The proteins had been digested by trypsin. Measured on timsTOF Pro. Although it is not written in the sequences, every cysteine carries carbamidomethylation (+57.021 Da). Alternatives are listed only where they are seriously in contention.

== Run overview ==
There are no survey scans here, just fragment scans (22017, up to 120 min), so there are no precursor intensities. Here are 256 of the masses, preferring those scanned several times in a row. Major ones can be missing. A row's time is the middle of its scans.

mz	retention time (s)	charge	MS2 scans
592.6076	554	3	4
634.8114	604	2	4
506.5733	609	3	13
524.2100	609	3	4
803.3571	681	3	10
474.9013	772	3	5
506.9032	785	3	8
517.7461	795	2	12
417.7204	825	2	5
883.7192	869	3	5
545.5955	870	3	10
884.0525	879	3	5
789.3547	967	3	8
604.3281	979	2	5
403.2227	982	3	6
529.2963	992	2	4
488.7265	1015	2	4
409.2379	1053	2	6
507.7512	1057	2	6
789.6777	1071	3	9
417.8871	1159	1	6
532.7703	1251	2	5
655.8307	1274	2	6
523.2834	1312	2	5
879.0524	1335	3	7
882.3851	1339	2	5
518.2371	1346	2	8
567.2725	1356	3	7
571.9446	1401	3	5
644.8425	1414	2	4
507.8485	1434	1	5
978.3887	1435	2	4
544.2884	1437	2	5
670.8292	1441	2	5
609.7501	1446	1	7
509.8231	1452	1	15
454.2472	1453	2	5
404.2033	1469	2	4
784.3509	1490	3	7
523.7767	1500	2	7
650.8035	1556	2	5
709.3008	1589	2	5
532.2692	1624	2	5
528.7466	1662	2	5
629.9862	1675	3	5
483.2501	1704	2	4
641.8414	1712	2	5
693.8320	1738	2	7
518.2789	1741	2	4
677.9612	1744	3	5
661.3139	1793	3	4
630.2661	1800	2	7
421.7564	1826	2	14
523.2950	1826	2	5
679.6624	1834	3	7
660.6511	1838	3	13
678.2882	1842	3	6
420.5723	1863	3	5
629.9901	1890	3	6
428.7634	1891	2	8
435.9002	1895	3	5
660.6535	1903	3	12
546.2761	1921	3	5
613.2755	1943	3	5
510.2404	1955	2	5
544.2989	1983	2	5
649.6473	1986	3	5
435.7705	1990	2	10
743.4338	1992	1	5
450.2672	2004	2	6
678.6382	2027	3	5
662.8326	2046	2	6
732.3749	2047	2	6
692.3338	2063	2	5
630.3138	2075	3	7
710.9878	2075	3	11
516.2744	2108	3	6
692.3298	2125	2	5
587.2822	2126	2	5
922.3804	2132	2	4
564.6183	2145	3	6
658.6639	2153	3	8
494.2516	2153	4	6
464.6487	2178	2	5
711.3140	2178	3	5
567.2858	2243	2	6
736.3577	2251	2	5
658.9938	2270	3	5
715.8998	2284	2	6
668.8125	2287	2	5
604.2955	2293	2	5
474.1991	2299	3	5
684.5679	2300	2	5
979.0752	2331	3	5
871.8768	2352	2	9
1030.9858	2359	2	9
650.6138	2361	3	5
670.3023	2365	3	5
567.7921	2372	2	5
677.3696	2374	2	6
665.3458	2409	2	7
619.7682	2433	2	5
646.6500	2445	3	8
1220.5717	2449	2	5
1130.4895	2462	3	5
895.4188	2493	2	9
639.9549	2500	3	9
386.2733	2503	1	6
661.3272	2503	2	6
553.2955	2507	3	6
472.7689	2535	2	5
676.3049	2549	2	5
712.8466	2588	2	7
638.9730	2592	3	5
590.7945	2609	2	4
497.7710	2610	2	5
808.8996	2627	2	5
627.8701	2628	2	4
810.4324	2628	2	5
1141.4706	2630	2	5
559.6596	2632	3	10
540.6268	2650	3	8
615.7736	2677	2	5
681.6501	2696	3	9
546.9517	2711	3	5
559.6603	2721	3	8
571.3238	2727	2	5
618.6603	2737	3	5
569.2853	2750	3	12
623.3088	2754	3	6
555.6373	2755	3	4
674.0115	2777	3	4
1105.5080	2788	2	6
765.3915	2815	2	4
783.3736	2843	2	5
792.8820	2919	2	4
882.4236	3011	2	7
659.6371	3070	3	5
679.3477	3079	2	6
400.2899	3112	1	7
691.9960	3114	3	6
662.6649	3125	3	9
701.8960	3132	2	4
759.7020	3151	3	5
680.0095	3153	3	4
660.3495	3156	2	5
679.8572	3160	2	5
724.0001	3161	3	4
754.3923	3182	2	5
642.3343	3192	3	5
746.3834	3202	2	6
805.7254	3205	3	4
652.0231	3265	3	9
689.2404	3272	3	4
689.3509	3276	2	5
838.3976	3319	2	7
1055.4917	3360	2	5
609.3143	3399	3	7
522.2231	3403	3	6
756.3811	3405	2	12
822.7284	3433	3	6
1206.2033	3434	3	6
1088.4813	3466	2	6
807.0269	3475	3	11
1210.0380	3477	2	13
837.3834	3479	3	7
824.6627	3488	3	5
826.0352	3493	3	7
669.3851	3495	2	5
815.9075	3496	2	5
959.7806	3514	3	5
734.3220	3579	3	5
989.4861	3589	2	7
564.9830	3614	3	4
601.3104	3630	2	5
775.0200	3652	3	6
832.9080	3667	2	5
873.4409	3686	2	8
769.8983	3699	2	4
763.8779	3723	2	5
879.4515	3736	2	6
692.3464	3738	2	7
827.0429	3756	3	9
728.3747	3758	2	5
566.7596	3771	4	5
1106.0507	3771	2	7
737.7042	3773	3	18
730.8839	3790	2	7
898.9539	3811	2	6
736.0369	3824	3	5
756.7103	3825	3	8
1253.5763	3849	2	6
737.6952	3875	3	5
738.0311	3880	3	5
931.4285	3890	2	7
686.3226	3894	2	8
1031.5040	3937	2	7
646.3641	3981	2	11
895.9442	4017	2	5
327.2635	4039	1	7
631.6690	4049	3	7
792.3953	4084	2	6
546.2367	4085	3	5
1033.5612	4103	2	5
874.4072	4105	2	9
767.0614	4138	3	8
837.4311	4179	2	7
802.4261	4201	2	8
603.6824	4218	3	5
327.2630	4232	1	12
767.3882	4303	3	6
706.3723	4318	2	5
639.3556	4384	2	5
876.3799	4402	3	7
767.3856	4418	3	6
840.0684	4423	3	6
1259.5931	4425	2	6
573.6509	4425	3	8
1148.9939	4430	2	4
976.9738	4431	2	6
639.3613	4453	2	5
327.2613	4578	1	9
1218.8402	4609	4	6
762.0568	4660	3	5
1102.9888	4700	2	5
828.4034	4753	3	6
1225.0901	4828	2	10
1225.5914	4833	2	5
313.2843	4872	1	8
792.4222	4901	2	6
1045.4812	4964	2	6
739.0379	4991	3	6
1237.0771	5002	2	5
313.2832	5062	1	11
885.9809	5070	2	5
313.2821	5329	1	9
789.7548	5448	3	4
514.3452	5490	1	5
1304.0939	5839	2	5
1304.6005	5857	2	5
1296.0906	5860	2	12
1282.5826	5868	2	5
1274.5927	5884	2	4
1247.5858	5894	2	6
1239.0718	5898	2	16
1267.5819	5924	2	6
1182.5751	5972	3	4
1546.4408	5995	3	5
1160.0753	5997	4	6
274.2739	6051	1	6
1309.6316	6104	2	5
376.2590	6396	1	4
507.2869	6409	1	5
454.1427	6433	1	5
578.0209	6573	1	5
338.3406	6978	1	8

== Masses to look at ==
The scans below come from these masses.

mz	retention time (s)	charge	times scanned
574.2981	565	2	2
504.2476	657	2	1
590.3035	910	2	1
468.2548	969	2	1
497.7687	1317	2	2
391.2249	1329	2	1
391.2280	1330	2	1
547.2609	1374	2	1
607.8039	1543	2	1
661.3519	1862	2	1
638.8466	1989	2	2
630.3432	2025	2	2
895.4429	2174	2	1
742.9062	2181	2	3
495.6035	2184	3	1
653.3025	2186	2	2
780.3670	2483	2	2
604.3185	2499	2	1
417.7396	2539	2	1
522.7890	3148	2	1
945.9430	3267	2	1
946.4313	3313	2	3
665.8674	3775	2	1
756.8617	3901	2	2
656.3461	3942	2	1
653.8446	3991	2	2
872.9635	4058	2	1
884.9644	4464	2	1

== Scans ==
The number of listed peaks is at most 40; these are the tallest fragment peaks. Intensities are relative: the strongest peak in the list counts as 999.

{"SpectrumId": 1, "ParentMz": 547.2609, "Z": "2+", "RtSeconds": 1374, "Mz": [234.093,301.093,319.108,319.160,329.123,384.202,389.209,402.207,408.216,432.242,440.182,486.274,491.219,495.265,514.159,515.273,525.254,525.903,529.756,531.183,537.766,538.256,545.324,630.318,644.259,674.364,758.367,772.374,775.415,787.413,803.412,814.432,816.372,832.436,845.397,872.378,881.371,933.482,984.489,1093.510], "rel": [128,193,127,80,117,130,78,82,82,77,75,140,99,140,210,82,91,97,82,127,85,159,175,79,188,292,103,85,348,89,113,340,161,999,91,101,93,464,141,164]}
Marked peaks: 319.160: y3 +DGK, 432.242: y4 +I, 545.324: y5 +I, 674.364: y6 +E, 775.415: y7 +T, 832.436: y8 +G, 933.482: y9 +T, 319.108: b3 +CTG, 814.432: y8-H2O, 301.093: b3-H2O, 531.183: b5-H2O, 644.259: b6-H2O, 872.378: b8-H2O, 234.093: a2, 538.256: prec-H2O 2+, 1093.510: prec
Putative IDs:
#1 CTGTEIIDGK [99%]

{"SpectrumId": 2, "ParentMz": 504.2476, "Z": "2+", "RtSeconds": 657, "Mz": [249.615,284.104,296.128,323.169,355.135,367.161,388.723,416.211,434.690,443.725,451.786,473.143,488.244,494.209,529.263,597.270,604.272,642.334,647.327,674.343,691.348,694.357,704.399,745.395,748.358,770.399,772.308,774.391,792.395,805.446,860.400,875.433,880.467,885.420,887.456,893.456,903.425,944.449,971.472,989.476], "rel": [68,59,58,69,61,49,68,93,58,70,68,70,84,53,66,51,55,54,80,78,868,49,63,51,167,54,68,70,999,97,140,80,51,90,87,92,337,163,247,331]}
Marked peaks: 691.348: y5, 792.395: y6 +T, 893.456: y7 +T, 604.272: b5, 488.244: y4-NH3, 774.391: y6-H2O, 875.433: y7-H2O
Putative IDs:
#1 NTTWTQTR [98%]

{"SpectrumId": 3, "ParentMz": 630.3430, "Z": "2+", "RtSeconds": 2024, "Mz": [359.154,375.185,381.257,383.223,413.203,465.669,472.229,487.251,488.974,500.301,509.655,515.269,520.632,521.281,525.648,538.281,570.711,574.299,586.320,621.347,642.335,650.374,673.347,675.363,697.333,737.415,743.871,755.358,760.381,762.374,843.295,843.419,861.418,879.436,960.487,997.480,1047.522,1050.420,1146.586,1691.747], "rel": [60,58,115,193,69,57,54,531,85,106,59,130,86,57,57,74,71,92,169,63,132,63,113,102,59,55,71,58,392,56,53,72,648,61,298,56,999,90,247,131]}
Marked peaks: 487.251: y5, 586.320: y6 +V, 673.347: y7 +S, 760.381: y8 +S, 861.418: y9 +T, 960.487: y10 +V, 1047.522: y11 +S, 1146.586: y12 +V, 500.301: b5, 843.419: y9-H2O, 472.229: y10-NH3 2+, 515.269: y11-H2O 2+, 381.257: b4-H2O, 621.347: prec-H2O 2+, 375.185: int. SVTS
Putative IDs:
#1 IVSVTSSVPGEGK [99%]

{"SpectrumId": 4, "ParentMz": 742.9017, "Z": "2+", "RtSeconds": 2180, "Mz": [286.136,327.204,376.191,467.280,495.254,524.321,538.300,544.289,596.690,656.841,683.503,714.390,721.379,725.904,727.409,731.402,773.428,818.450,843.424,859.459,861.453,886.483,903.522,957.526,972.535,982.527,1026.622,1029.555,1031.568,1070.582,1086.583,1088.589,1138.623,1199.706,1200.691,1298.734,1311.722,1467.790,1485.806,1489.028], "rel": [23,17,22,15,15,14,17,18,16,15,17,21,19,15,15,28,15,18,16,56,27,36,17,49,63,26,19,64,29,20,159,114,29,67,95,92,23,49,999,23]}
Marked peaks: 859.459: y7, 972.535: y8 +I, 1029.555: y9 +G, 1086.583: y10 +G, 1298.734: y12 +VL, 714.390: y13 2+ +E, 286.136: b3 +GEV, 982.527: b10, 1138.623: b11 +R, 495.254: b6-H2O
Putative IDs:
#1 GEVLGGIEQVRAEK [99%]

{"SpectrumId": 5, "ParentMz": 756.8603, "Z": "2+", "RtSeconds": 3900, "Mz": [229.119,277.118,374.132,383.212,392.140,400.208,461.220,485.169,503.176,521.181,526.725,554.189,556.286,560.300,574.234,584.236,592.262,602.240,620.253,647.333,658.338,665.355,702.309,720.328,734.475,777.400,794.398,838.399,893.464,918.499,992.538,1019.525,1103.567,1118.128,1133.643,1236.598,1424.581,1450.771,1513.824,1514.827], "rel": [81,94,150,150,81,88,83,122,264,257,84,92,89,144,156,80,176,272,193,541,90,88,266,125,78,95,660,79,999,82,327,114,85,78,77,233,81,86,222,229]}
Marked peaks: 560.300: y5, 647.333: y6 +S, 794.398: y7 +F, 893.464: y8 +V, 992.538: y9 +V, 1236.598: y11 +DE, 277.118: b2 +EF, 392.140: b3 +D, 521.181: b4 +E, 620.253: b5 +V, 1103.567: y10-H2O, 374.132: b3-H2O, 503.176: b4-H2O, 602.240: b5-H2O
Putative IDs:
#1 EFDEVVFSGELNK [99%]

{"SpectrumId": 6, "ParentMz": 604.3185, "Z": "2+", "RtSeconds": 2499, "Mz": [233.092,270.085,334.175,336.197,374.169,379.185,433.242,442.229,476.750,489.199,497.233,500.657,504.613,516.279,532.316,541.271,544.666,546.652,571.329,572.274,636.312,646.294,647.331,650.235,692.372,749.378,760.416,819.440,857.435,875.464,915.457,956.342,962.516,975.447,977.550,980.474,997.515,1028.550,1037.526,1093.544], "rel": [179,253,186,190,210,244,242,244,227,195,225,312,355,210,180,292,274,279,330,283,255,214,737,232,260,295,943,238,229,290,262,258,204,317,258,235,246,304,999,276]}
Marked peaks: 433.242: y4, 532.316: y5 +V, 647.331: y6 +D, 760.416: y7 +L, 1037.526: y9 +YN, 334.175: b3 +GIY, 857.435: y8-NH3, 442.229: int. NLDV
Putative IDs:
#1 GIYNLDVQSAK [95%]

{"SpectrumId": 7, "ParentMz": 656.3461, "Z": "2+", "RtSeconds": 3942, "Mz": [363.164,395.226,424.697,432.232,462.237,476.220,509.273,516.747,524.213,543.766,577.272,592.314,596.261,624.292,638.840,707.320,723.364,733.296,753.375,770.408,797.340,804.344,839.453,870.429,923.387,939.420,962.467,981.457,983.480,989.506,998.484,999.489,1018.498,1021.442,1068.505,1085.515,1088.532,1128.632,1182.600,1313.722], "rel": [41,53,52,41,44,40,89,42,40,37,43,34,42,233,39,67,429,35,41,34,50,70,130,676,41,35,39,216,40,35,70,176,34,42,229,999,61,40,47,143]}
Marked peaks: 395.226: y3 +FTK, 509.273: y4 +N, 624.292: y5 +D, 723.364: y6 +V, 870.429: y7 +F, 998.484: y8 +Q, 1085.515: y9 +S, 981.457: y8-NH3, 1068.505: y9-NH3, 363.164: int. SQF
Putative IDs:
#1 LISQFVDNFTK [99%]

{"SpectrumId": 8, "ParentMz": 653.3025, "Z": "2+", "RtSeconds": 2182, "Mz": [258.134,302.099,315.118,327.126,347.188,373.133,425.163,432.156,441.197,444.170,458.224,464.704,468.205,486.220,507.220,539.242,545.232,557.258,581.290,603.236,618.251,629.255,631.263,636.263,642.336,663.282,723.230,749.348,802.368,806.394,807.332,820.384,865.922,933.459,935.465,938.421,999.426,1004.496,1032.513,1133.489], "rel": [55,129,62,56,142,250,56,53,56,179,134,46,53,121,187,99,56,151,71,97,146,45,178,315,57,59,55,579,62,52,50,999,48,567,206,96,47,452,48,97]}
Marked peaks: 347.188: y3 +AEK, 507.220: y4 +C, 636.263: y5 +E, 749.348: y6 +L, 820.384: y7 +A, 933.459: y8 +L, 1004.496: y9 +A, 302.099: b3 +GDE, 373.133: b4 +A, 486.220: b5 +L, 557.258: b6 +A, 618.251: y5-H2O, 802.368: y7-H2O, 468.205: b5-H2O, 539.242: b6-H2O, 458.224: a5
Putative IDs:
#1 GDEALALECAEK [99%]

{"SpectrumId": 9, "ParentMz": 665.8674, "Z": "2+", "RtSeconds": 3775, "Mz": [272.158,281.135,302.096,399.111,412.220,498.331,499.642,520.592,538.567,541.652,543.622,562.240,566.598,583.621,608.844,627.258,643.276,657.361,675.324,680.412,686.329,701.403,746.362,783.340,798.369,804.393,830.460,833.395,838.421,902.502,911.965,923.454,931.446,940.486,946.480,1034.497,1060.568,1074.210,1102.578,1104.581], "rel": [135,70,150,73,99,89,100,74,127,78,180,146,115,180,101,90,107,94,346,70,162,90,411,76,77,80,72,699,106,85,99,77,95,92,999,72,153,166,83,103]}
Marked peaks: 562.240: y5, 675.324: y6 +L, 746.362: y7 +A, 833.395: y8 +S, 946.480: y9 +L, 272.158: b3 +TGL, 498.331: b5 +IL, 302.096: int. DAD
Putative IDs:
#1 TGLILSALDADNK [99%]

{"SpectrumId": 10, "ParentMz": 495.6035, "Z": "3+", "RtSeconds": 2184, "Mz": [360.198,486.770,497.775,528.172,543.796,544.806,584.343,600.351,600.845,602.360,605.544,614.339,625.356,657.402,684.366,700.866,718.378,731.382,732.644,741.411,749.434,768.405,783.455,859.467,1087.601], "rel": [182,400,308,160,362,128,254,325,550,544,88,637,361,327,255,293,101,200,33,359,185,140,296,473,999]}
Marked peaks: 602.360: y5, 859.467: y7 +EQ, 486.770: y8 2+ +I, 543.796: y10 2+ +GG, 600.351: y11 2+ +L, 584.343: y5-H2O
Putative IDs:
#1 GEVLGGIEQVRAEK [90%]

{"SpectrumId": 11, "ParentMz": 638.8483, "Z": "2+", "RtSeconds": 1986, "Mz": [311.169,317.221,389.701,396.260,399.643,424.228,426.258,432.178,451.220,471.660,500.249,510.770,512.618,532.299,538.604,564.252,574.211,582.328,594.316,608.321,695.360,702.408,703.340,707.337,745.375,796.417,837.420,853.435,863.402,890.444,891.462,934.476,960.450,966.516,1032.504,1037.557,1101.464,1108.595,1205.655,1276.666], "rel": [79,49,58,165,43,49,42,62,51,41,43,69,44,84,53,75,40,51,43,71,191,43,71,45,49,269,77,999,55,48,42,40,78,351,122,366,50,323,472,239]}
Marked peaks: 317.221: y3 +AVK, 532.299: y5 +SQ, 695.360: y6 +Y, 796.417: y7 +T, 853.435: y8 +G, 966.516: y9 +I, 1037.557: y10 +A, 1108.595: y11 +A, 1205.655: y12 +P, 311.169: b4, 582.328: b7 +IGT, 745.375: b8 +Y, 389.701: y7-H2O 2+, 510.770: y10-NH3 2+, 594.316: y12-H2O 2+
Putative IDs:
#1 APAAIGTYSQAVK [99%]

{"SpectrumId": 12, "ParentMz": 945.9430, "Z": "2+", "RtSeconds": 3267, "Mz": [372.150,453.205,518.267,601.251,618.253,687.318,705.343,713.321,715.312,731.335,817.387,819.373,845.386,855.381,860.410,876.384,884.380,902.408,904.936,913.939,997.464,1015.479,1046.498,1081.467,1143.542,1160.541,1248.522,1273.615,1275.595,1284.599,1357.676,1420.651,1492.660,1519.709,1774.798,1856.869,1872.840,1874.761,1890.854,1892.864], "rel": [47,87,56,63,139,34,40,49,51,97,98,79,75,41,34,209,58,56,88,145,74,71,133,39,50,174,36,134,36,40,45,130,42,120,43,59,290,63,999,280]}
Marked peaks: 819.373: y7, 876.384: y8 +G, 1046.498: y10 +GL, 1160.541: y11 +N, 1273.615: y12 +I, 1420.651: y13 +M(+15.99), 1519.709: y14 +V, 817.387: y15 2+ +N, 372.150: b4, 618.253: b6 +VM(+15.99), 731.335: b7 +I, 845.386: b8 +N, 902.408: b9 +G, 1015.479: b10 +L, 687.318: y6-NH3, 453.205: b5-H2O, 713.321: b7-H2O, 884.380: b9-H2O, 997.464: b10-H2O, 913.939: prec-CH4SO 2+
Putative IDs:
#1 EGANVM(+15.99)INGLGDADEIEK [99%]

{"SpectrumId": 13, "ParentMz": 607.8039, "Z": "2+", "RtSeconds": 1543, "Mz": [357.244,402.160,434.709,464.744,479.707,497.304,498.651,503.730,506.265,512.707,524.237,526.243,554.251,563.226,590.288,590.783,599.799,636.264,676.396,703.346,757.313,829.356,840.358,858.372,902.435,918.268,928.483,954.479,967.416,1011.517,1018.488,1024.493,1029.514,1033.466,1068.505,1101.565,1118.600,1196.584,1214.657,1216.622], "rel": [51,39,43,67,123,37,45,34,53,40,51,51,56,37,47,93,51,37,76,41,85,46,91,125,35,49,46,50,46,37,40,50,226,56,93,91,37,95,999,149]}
Marked peaks: 357.244: y3 +PIK, 676.396: y6 +FAT, 928.483: y8 +DH, 464.744: y8 2+, 1029.514: y9 +T, 402.160: b4, 757.313: b7 +HFA, 858.372: b8 +T, 1068.505: b10 +PI, 1011.517: y9-H2O, 506.265: y9-H2O 2+, 840.358: b8-H2O, 526.243: b10-NH3 2+
Putative IDs:
#1 NATDHFATPIK [85%]
#2 anything else [15%]

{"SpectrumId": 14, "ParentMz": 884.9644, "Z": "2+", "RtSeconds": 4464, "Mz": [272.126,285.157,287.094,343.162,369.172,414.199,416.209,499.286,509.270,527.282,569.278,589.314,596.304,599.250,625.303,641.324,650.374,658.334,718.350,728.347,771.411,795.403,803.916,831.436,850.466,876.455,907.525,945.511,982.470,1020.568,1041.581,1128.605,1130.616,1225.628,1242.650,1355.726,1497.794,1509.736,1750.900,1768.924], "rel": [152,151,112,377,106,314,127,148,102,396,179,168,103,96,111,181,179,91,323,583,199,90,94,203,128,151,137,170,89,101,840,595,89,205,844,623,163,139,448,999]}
Marked peaks: 589.314: y5, 718.350: y6 +E, 831.436: y7 +L, 1041.581: y9 +PL, 1128.605: y10 +S, 1242.650: y11 +N, 1355.726: y12 +I, 1497.794: y14 +AA, 272.126: b3 +AAE, 343.162: b4 +A, 414.199: b5 +A, 527.282: b6 +I, 641.324: b7 +N, 728.347: b8 +S, 1509.736: b15, 1225.628: y11-NH3, 509.270: b6-H2O, 499.286: a6, 876.455: prec-NH3 2+, 1768.924: prec
Putative IDs:
#1 AAEAAINSPLLEDVDLK [99%]

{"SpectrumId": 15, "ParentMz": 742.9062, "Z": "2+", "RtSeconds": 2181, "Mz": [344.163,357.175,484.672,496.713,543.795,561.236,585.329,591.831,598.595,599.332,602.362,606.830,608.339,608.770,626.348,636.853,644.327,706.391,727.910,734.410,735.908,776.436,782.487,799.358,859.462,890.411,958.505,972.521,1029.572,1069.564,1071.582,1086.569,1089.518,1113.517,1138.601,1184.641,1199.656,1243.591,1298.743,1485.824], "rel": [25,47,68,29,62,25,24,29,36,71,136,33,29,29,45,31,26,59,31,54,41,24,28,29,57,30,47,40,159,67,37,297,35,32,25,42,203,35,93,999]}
The same precursor as scan 4 and at about the same time. Shared peaks include that scan's b11, y7, y9, y10 and y12.
Marked peaks: 602.362: y5, 859.462: y7 +EQ, 1029.572: y9 +GI, 1086.569: y10 +G, 543.795: y10 2+, 1199.656: y11 +L, 1298.743: y12 +V, 626.348: b7, 1138.601: b11, 585.329: y5-NH3, 1069.564: y10-NH3, 591.831: y11-NH3 2+, 608.339: b7-H2O, 357.175: int. EQV
Putative IDs:
#1 GEVLGGIEQVRAEK [99%]

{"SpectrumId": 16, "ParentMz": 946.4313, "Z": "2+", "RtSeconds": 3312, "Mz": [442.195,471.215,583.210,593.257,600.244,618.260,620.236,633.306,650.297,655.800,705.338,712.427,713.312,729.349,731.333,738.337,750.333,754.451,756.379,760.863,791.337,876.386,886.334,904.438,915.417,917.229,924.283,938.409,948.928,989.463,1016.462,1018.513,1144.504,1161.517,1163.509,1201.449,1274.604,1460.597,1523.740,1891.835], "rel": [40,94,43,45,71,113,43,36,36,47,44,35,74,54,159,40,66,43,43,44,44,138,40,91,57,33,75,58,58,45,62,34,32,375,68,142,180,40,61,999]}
Relative to scan 12, this peptide measures about 0.98 Da heavier. Recurring here: that scan's b7 and y8. Moved by the same mass: scan 12's b10 to 1016.462, y11 to 1161.517, y12 to 1274.604.
Marked peaks: 633.306: y5, 876.386: y8 +GDA, 989.463: y9 +L, 1161.517: y11 +N(+0.98)G, 1274.604: y12 +I, 760.863: y14 2+ +VM(+15.99), 471.215: b5, 731.333: b7 +M(+15.99)I, 1016.462: b10 +N(+0.98)GL, 1144.504: y11-NH3, 600.244: b6-H2O, 713.312: b7-H2O, 1891.835: prec
Putative IDs:
#1 EGANVM(+15.99)IN(+0.98)GLGDADEIEK [85%]
#2 anything else [15%]

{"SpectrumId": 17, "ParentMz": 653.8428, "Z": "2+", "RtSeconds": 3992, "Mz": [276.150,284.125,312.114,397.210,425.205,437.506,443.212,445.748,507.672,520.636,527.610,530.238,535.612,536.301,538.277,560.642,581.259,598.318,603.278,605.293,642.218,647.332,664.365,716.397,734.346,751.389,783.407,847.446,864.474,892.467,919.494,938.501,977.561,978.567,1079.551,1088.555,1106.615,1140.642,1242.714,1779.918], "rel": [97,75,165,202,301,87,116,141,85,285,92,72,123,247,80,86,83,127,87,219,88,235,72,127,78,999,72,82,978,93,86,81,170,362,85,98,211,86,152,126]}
Marked peaks: 276.150: y2 +EK, 536.301: y4 +FI, 664.365: y5 +Q, 751.389: y6 +S, 864.474: y7 +I, 977.561: y8 +L, 1106.615: y9 +E, 443.212: b4, 647.332: y5-NH3, 847.446: y7-NH3, 312.114: b3-H2O, 425.205: b4-H2O, 538.277: b5-H2O
Putative IDs:
#1 EAELISQFIEK [99%]

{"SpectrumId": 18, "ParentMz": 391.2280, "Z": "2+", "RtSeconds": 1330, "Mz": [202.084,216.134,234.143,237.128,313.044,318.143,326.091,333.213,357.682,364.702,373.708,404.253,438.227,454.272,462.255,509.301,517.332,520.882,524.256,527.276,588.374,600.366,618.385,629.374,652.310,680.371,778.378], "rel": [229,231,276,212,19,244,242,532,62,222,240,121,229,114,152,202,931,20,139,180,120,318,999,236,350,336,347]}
Marked peaks: 234.143: y2 +SK, 333.213: y3 +V, 404.253: y4 +A, 517.332: y5 +L, 618.385: y6 +T, 216.134: y2-H2O, 600.366: y6-H2O, 237.128: a2
Putative IDs:
#1 YTLAVSK [99%]

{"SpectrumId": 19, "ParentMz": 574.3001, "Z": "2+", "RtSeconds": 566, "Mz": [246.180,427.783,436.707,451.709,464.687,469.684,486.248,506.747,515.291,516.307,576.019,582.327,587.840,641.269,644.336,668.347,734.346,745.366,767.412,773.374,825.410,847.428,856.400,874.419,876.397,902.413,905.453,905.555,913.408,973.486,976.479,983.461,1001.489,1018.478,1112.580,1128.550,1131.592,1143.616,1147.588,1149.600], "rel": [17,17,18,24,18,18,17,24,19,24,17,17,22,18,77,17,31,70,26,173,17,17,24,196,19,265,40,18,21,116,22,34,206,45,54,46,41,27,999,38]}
Marked peaks: 246.180: y2 +VK, 734.346: y6, 847.428: y7 +I, 515.291: b5, 644.336: b6 +E, 773.374: b7 +E, 902.413: b8 +E, 451.709: b8 2+, 1001.489: b9 +V, 486.248: y4-H2O, 983.461: b9-H2O, 874.419: a8, 973.486: a9, 1147.588: prec
Putative IDs:
#1 SRGITEEEVK [99%]

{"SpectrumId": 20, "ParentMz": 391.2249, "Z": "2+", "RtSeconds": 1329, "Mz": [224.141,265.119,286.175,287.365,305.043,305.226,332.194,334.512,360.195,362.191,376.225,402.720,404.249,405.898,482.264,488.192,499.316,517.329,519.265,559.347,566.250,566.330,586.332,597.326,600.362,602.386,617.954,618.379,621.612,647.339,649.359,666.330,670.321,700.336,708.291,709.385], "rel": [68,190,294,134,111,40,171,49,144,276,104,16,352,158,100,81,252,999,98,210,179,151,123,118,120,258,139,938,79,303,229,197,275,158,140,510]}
Same precursor as scan 18 and at about the same time. Recurring here: scan 18's y4, y5 and y6.
Marked peaks: 404.249: y4, 517.329: y5 +L, 618.379: y6 +T, 265.119: b2 +YT, 499.316: y5-H2O, 600.362: y6-H2O, 360.195: b3-H2O, 286.175: int. TLA
Putative IDs:
#1 YTLAVSK [90%]

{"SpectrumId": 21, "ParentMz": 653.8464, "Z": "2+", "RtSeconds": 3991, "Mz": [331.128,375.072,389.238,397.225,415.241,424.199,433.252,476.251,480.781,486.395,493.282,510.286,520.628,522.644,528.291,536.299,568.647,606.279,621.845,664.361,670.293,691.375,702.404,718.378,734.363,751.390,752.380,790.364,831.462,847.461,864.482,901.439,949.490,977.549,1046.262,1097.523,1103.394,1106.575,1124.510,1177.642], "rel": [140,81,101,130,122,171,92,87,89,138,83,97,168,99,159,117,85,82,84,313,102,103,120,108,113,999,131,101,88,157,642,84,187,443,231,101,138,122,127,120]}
The same precursor as scan 17 and at about the same time. Shared peaks include that scan's y4, y5, y6, y7 and y8.
Marked peaks: 389.238: y3 +IEK, 536.299: y4 +F, 664.361: y5 +Q, 751.390: y6 +S, 864.482: y7 +I, 977.549: y8 +L, 1177.642: y10 +AE, 734.363: y6-NH3, 847.461: y7-NH3, 480.781: y8-NH3 2+, 901.439: b8-NH3
Putative IDs:
#1 EAELISQFIEK [99%]

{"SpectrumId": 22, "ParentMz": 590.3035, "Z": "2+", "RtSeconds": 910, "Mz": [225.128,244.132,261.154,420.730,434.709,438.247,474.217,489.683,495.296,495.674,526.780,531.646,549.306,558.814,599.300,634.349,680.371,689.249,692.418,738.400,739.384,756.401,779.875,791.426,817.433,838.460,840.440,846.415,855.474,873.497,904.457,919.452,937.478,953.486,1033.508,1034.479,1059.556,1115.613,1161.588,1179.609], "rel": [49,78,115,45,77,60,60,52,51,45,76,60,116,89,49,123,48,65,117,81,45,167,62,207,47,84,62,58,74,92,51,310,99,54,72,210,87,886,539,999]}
Marked peaks: 261.154: y2 +NK, 634.349: y5 +PLY, 937.478: y7 +M(+15.99)R, 756.401: b6, 919.452: b7 +Y, 1033.508: b8 +N, 244.132: y2-NH3, 738.400: b6-H2O, 739.384: b6-NH3, 1179.609: prec
Putative IDs:
#1 EIM(+15.99)RPLYNK [85%]
#2 anything else [15%]

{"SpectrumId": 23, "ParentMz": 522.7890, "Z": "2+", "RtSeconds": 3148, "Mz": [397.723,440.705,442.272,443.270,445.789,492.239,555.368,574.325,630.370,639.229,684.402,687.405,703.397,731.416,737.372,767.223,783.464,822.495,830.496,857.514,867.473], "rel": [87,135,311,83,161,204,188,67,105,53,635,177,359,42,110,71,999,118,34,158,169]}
Marked peaks: 442.272: y4, 555.368: y5 +I, 684.402: y6 +E, 783.464: y7 +V
Putative IDs:
#1 NFVEIPVAR [98%]

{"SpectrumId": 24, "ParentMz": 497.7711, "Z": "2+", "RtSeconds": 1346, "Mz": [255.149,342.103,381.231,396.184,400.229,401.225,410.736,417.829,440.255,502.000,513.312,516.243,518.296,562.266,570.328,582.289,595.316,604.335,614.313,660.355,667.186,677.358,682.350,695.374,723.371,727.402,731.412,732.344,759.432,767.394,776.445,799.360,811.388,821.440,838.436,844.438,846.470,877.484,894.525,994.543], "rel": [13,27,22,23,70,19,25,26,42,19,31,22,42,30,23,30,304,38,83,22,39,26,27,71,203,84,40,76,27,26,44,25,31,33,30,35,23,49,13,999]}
Marked peaks: 400.229: y4, 614.313: y6 +VD, 727.402: y7 +I, 381.231: b3 +(-17.03)-QRI, 595.316: b5 +VD, 723.371: b7 +GA, 255.149: y2-NH3, 695.374: a7, 994.543: prec
Putative IDs:
#1 (-17.03)-QRIVDGAPR [98%]

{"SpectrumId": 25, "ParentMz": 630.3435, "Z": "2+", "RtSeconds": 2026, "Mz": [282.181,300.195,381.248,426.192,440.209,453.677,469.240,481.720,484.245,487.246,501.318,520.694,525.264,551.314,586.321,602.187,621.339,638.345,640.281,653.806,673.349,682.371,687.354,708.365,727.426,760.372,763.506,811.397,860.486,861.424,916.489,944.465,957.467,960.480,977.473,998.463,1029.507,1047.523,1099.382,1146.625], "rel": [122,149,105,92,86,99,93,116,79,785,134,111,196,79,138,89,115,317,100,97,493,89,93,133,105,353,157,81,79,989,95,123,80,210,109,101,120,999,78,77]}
Same precursor as scan 3 and at about the same time. Recurring here: that scan's y5, y6, y7, y8, y9, y10 and y11.
Marked peaks: 487.246: y5, 586.321: y6 +V, 673.349: y7 +S, 760.372: y8 +S, 861.424: y9 +T, 960.480: y10 +V, 1047.523: y11 +S, 300.195: b3 +IVS, 469.240: y5-H2O, 1029.507: y11-H2O, 282.181: b3-H2O, 381.248: b4-H2O, 621.339: prec-H2O 2+
Putative IDs:
#1 IVSVTSSVPGEGK [99%]

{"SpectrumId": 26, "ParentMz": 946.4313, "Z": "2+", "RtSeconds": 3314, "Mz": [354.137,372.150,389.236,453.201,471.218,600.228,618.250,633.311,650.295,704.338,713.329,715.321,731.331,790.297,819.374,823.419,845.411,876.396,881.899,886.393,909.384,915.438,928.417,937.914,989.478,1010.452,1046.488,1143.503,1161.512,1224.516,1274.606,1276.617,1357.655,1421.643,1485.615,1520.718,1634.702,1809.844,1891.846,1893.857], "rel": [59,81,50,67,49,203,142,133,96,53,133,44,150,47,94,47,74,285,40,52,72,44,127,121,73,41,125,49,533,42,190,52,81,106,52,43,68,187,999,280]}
Same precursor as scan 16 and at about the same time. Recurring here: that scan's b5, b7, y5, y8, y9, y11 and y12.
Marked peaks: 389.236: y3 +IEK, 633.311: y5 +DE, 704.338: y6 +A, 819.374: y7 +D, 876.396: y8 +G, 989.478: y9 +L, 1046.488: y10 +G, 1161.512: y11 +N(+0.98), 1274.606: y12 +I, 1421.643: y13 +M(+15.99), 1520.718: y14 +V, 881.899: y17 2+ +GAN, 372.150: b4, 471.218: b5 +V, 618.250: b6 +M(+15.99), 731.331: b7 +I, 1143.503: y11-H2O, 354.137: b4-H2O, 453.201: b5-H2O, 713.329: b7-H2O, 1485.615: b15-H2O, 937.914: prec-NH3 2+, 1891.846: prec
Putative IDs:
#1 EGANVM(+15.99)IN(+0.98)GLGDADEIEK [99%]

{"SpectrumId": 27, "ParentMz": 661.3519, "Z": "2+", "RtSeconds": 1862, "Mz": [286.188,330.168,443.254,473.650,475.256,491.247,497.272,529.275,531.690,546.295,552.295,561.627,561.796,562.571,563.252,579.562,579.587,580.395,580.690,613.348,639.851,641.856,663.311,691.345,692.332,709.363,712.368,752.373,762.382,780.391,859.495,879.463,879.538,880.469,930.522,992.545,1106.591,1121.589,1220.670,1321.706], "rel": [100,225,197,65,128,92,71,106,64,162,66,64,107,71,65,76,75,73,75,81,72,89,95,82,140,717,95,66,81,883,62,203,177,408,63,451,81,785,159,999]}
Marked peaks: 475.256: y4, 546.295: y5 +A, 709.363: y6 +Y, 780.391: y7 +A, 879.463: y8 +V, 992.545: y9 +L, 1121.589: y10 +E, 1220.670: y11 +V, 330.168: b3 +TVE, 443.254: b4 +L, 613.348: b6 +VA, 286.188: y2-NH3, 529.275: y5-NH3, 691.345: y6-H2O, 692.332: y6-NH3, 762.382: y7-H2O, 552.295: y10-H2O 2+, 1321.706: prec
Putative IDs:
#1 TVELVAYAGDRK [99%]

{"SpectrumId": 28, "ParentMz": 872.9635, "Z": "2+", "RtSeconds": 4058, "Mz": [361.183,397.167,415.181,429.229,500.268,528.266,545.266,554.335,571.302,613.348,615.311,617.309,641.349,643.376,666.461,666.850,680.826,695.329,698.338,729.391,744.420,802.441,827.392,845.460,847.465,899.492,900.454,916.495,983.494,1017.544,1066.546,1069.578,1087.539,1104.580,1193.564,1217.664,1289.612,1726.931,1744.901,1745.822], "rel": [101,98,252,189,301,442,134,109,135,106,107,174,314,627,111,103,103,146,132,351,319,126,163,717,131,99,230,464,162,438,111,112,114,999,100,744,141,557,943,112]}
Marked peaks: 643.376: y6, 744.420: y7 +T, 845.460: y8 +T, 916.495: y9 +A, 1017.544: y10 +T, 1104.580: y11 +S, 1217.664: y12 +L, 415.181: b4, 528.266: b5 +I, 641.349: b6 +L, 900.454: b9 +STA, 899.492: y9-NH3, 500.268: y10-H2O 2+, 1087.539: y11-NH3, 397.167: b4-H2O, 983.494: b10-H2O, 613.348: a6, 429.229: int. DILS
Putative IDs:
#1 AIDDILSTATTPSQIAK [99%]

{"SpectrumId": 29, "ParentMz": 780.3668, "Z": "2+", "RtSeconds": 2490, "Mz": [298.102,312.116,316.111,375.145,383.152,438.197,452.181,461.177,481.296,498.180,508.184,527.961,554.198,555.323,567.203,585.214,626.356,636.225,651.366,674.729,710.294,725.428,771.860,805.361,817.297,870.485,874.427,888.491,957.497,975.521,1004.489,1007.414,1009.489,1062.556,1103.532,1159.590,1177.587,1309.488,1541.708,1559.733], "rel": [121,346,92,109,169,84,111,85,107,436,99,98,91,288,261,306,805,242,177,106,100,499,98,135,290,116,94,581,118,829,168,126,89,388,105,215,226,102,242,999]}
Marked peaks: 555.323: y5, 626.356: y6 +A, 725.428: y7 +V, 888.491: y8 +Y, 975.521: y9 +S, 1062.556: y10 +S, 1177.587: y11 +D, 312.116: b3 +(-17.03)-QAE, 383.152: b4 +A, 498.180: b5 +D, 585.214: b6 +S, 870.485: y8-H2O, 567.203: b6-H2O, 817.297: b8-H2O, 771.860: prec-NH3 2+, 1559.733: prec, 298.102: int. EAD-H2O, 316.111: int. EAD
Putative IDs:
#1 (-17.03)-QAEADSSYVASLHAK [99%]

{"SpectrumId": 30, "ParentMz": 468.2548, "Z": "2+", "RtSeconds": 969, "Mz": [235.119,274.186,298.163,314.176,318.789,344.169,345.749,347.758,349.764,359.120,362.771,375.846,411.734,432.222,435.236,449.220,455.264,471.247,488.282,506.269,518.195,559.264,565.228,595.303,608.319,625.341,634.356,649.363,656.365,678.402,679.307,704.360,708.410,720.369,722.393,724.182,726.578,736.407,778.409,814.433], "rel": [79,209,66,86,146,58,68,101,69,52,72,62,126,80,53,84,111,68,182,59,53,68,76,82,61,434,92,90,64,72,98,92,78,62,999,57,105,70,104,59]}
Marked peaks: 274.186: y2 +VR, 488.282: y4 +VD, 625.341: y5 +H, 722.393: y6 +P, 471.247: y4-NH3, 608.319: y5-NH3, 235.119: int. PH
Putative IDs:
#1 NVPHVDVR [98%]

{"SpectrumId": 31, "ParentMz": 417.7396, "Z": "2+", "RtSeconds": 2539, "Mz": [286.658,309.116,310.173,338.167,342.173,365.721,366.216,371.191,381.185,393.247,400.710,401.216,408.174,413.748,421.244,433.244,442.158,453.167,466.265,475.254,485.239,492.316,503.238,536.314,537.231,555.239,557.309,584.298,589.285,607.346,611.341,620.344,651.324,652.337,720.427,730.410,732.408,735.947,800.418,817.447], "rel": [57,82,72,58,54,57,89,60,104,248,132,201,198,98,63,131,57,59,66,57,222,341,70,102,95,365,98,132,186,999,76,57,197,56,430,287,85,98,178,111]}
Marked peaks: 393.247: y3 +FVK, 492.316: y4 +V, 607.346: y5 +D, 720.427: y6 +L, 475.254: int. LDVF
Putative IDs:
#1 NLDVFVK [75%]
#2 anything else [25%]

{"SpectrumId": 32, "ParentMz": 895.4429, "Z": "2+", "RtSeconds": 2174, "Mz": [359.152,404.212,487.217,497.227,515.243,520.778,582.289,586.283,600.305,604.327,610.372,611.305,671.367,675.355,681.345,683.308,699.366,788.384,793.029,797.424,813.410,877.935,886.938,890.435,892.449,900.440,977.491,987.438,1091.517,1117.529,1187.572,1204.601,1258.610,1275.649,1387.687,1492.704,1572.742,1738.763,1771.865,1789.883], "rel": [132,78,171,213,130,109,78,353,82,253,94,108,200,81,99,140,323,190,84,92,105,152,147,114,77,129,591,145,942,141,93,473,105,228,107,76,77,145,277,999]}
Marked peaks: 404.212: y4, 604.327: y6 +TV, 675.355: y7 +A, 977.491: y10 +STN, 1091.517: y11 +N, 1204.601: y12 +I, 1275.649: y13 +A, 515.243: b5, 586.283: b6 +A, 699.366: b7 +I, 813.410: b8 +N, 900.440: b9 +S, 1572.742: b16, 1187.572: y12-NH3, 1258.610: y13-NH3, 1387.687: y14-NH3, 497.227: b5-H2O, 681.345: b7-H2O, 671.367: a7, 886.938: prec-NH3 2+, 1789.883: prec
Putative IDs:
#1 AQVSEAINSTNATVADAK [99%]

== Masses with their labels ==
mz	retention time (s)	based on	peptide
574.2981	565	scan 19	SRGITEEEVK
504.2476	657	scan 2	NTTWTQTR
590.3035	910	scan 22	EIM(+15.99)RPLYNK
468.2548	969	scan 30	NVPHVDVR
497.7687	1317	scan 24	(-17.03)-QRIVDGAPR
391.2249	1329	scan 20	YTLAVSK
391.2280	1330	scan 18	YTLAVSK
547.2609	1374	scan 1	CTGTEIIDGK
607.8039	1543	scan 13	NATDHFATPIK
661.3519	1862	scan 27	TVELVAYAGDRK
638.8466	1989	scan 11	APAAIGTYSQAVK
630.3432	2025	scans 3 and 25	IVSVTSSVPGEGK
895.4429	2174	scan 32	AQVSEAINSTNATVADAK
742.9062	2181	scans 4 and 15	GEVLGGIEQVRAEK
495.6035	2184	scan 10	GEVLGGIEQVRAEK
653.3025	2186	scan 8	GDEALALECAEK
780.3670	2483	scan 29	(-17.03)-QAEADSSYVASLHAK
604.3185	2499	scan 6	GIYNLDVQSAK
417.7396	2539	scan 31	NLDVFVK (uncertain)
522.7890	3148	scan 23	NFVEIPVAR
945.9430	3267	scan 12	EGANVM(+15.99)INGLGDADEIEK
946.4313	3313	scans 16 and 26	EGANVM(+15.99)IN(+0.98)GLGDADEIEK
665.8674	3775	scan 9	TGLILSALDADNK
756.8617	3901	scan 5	EFDEVVFSGELNK
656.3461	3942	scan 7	LISQFVDNFTK
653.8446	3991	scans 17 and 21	EAELISQFIEK
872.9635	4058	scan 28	AIDDILSTATTPSQIAK
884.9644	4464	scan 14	AAEAAINSPLLEDVDLK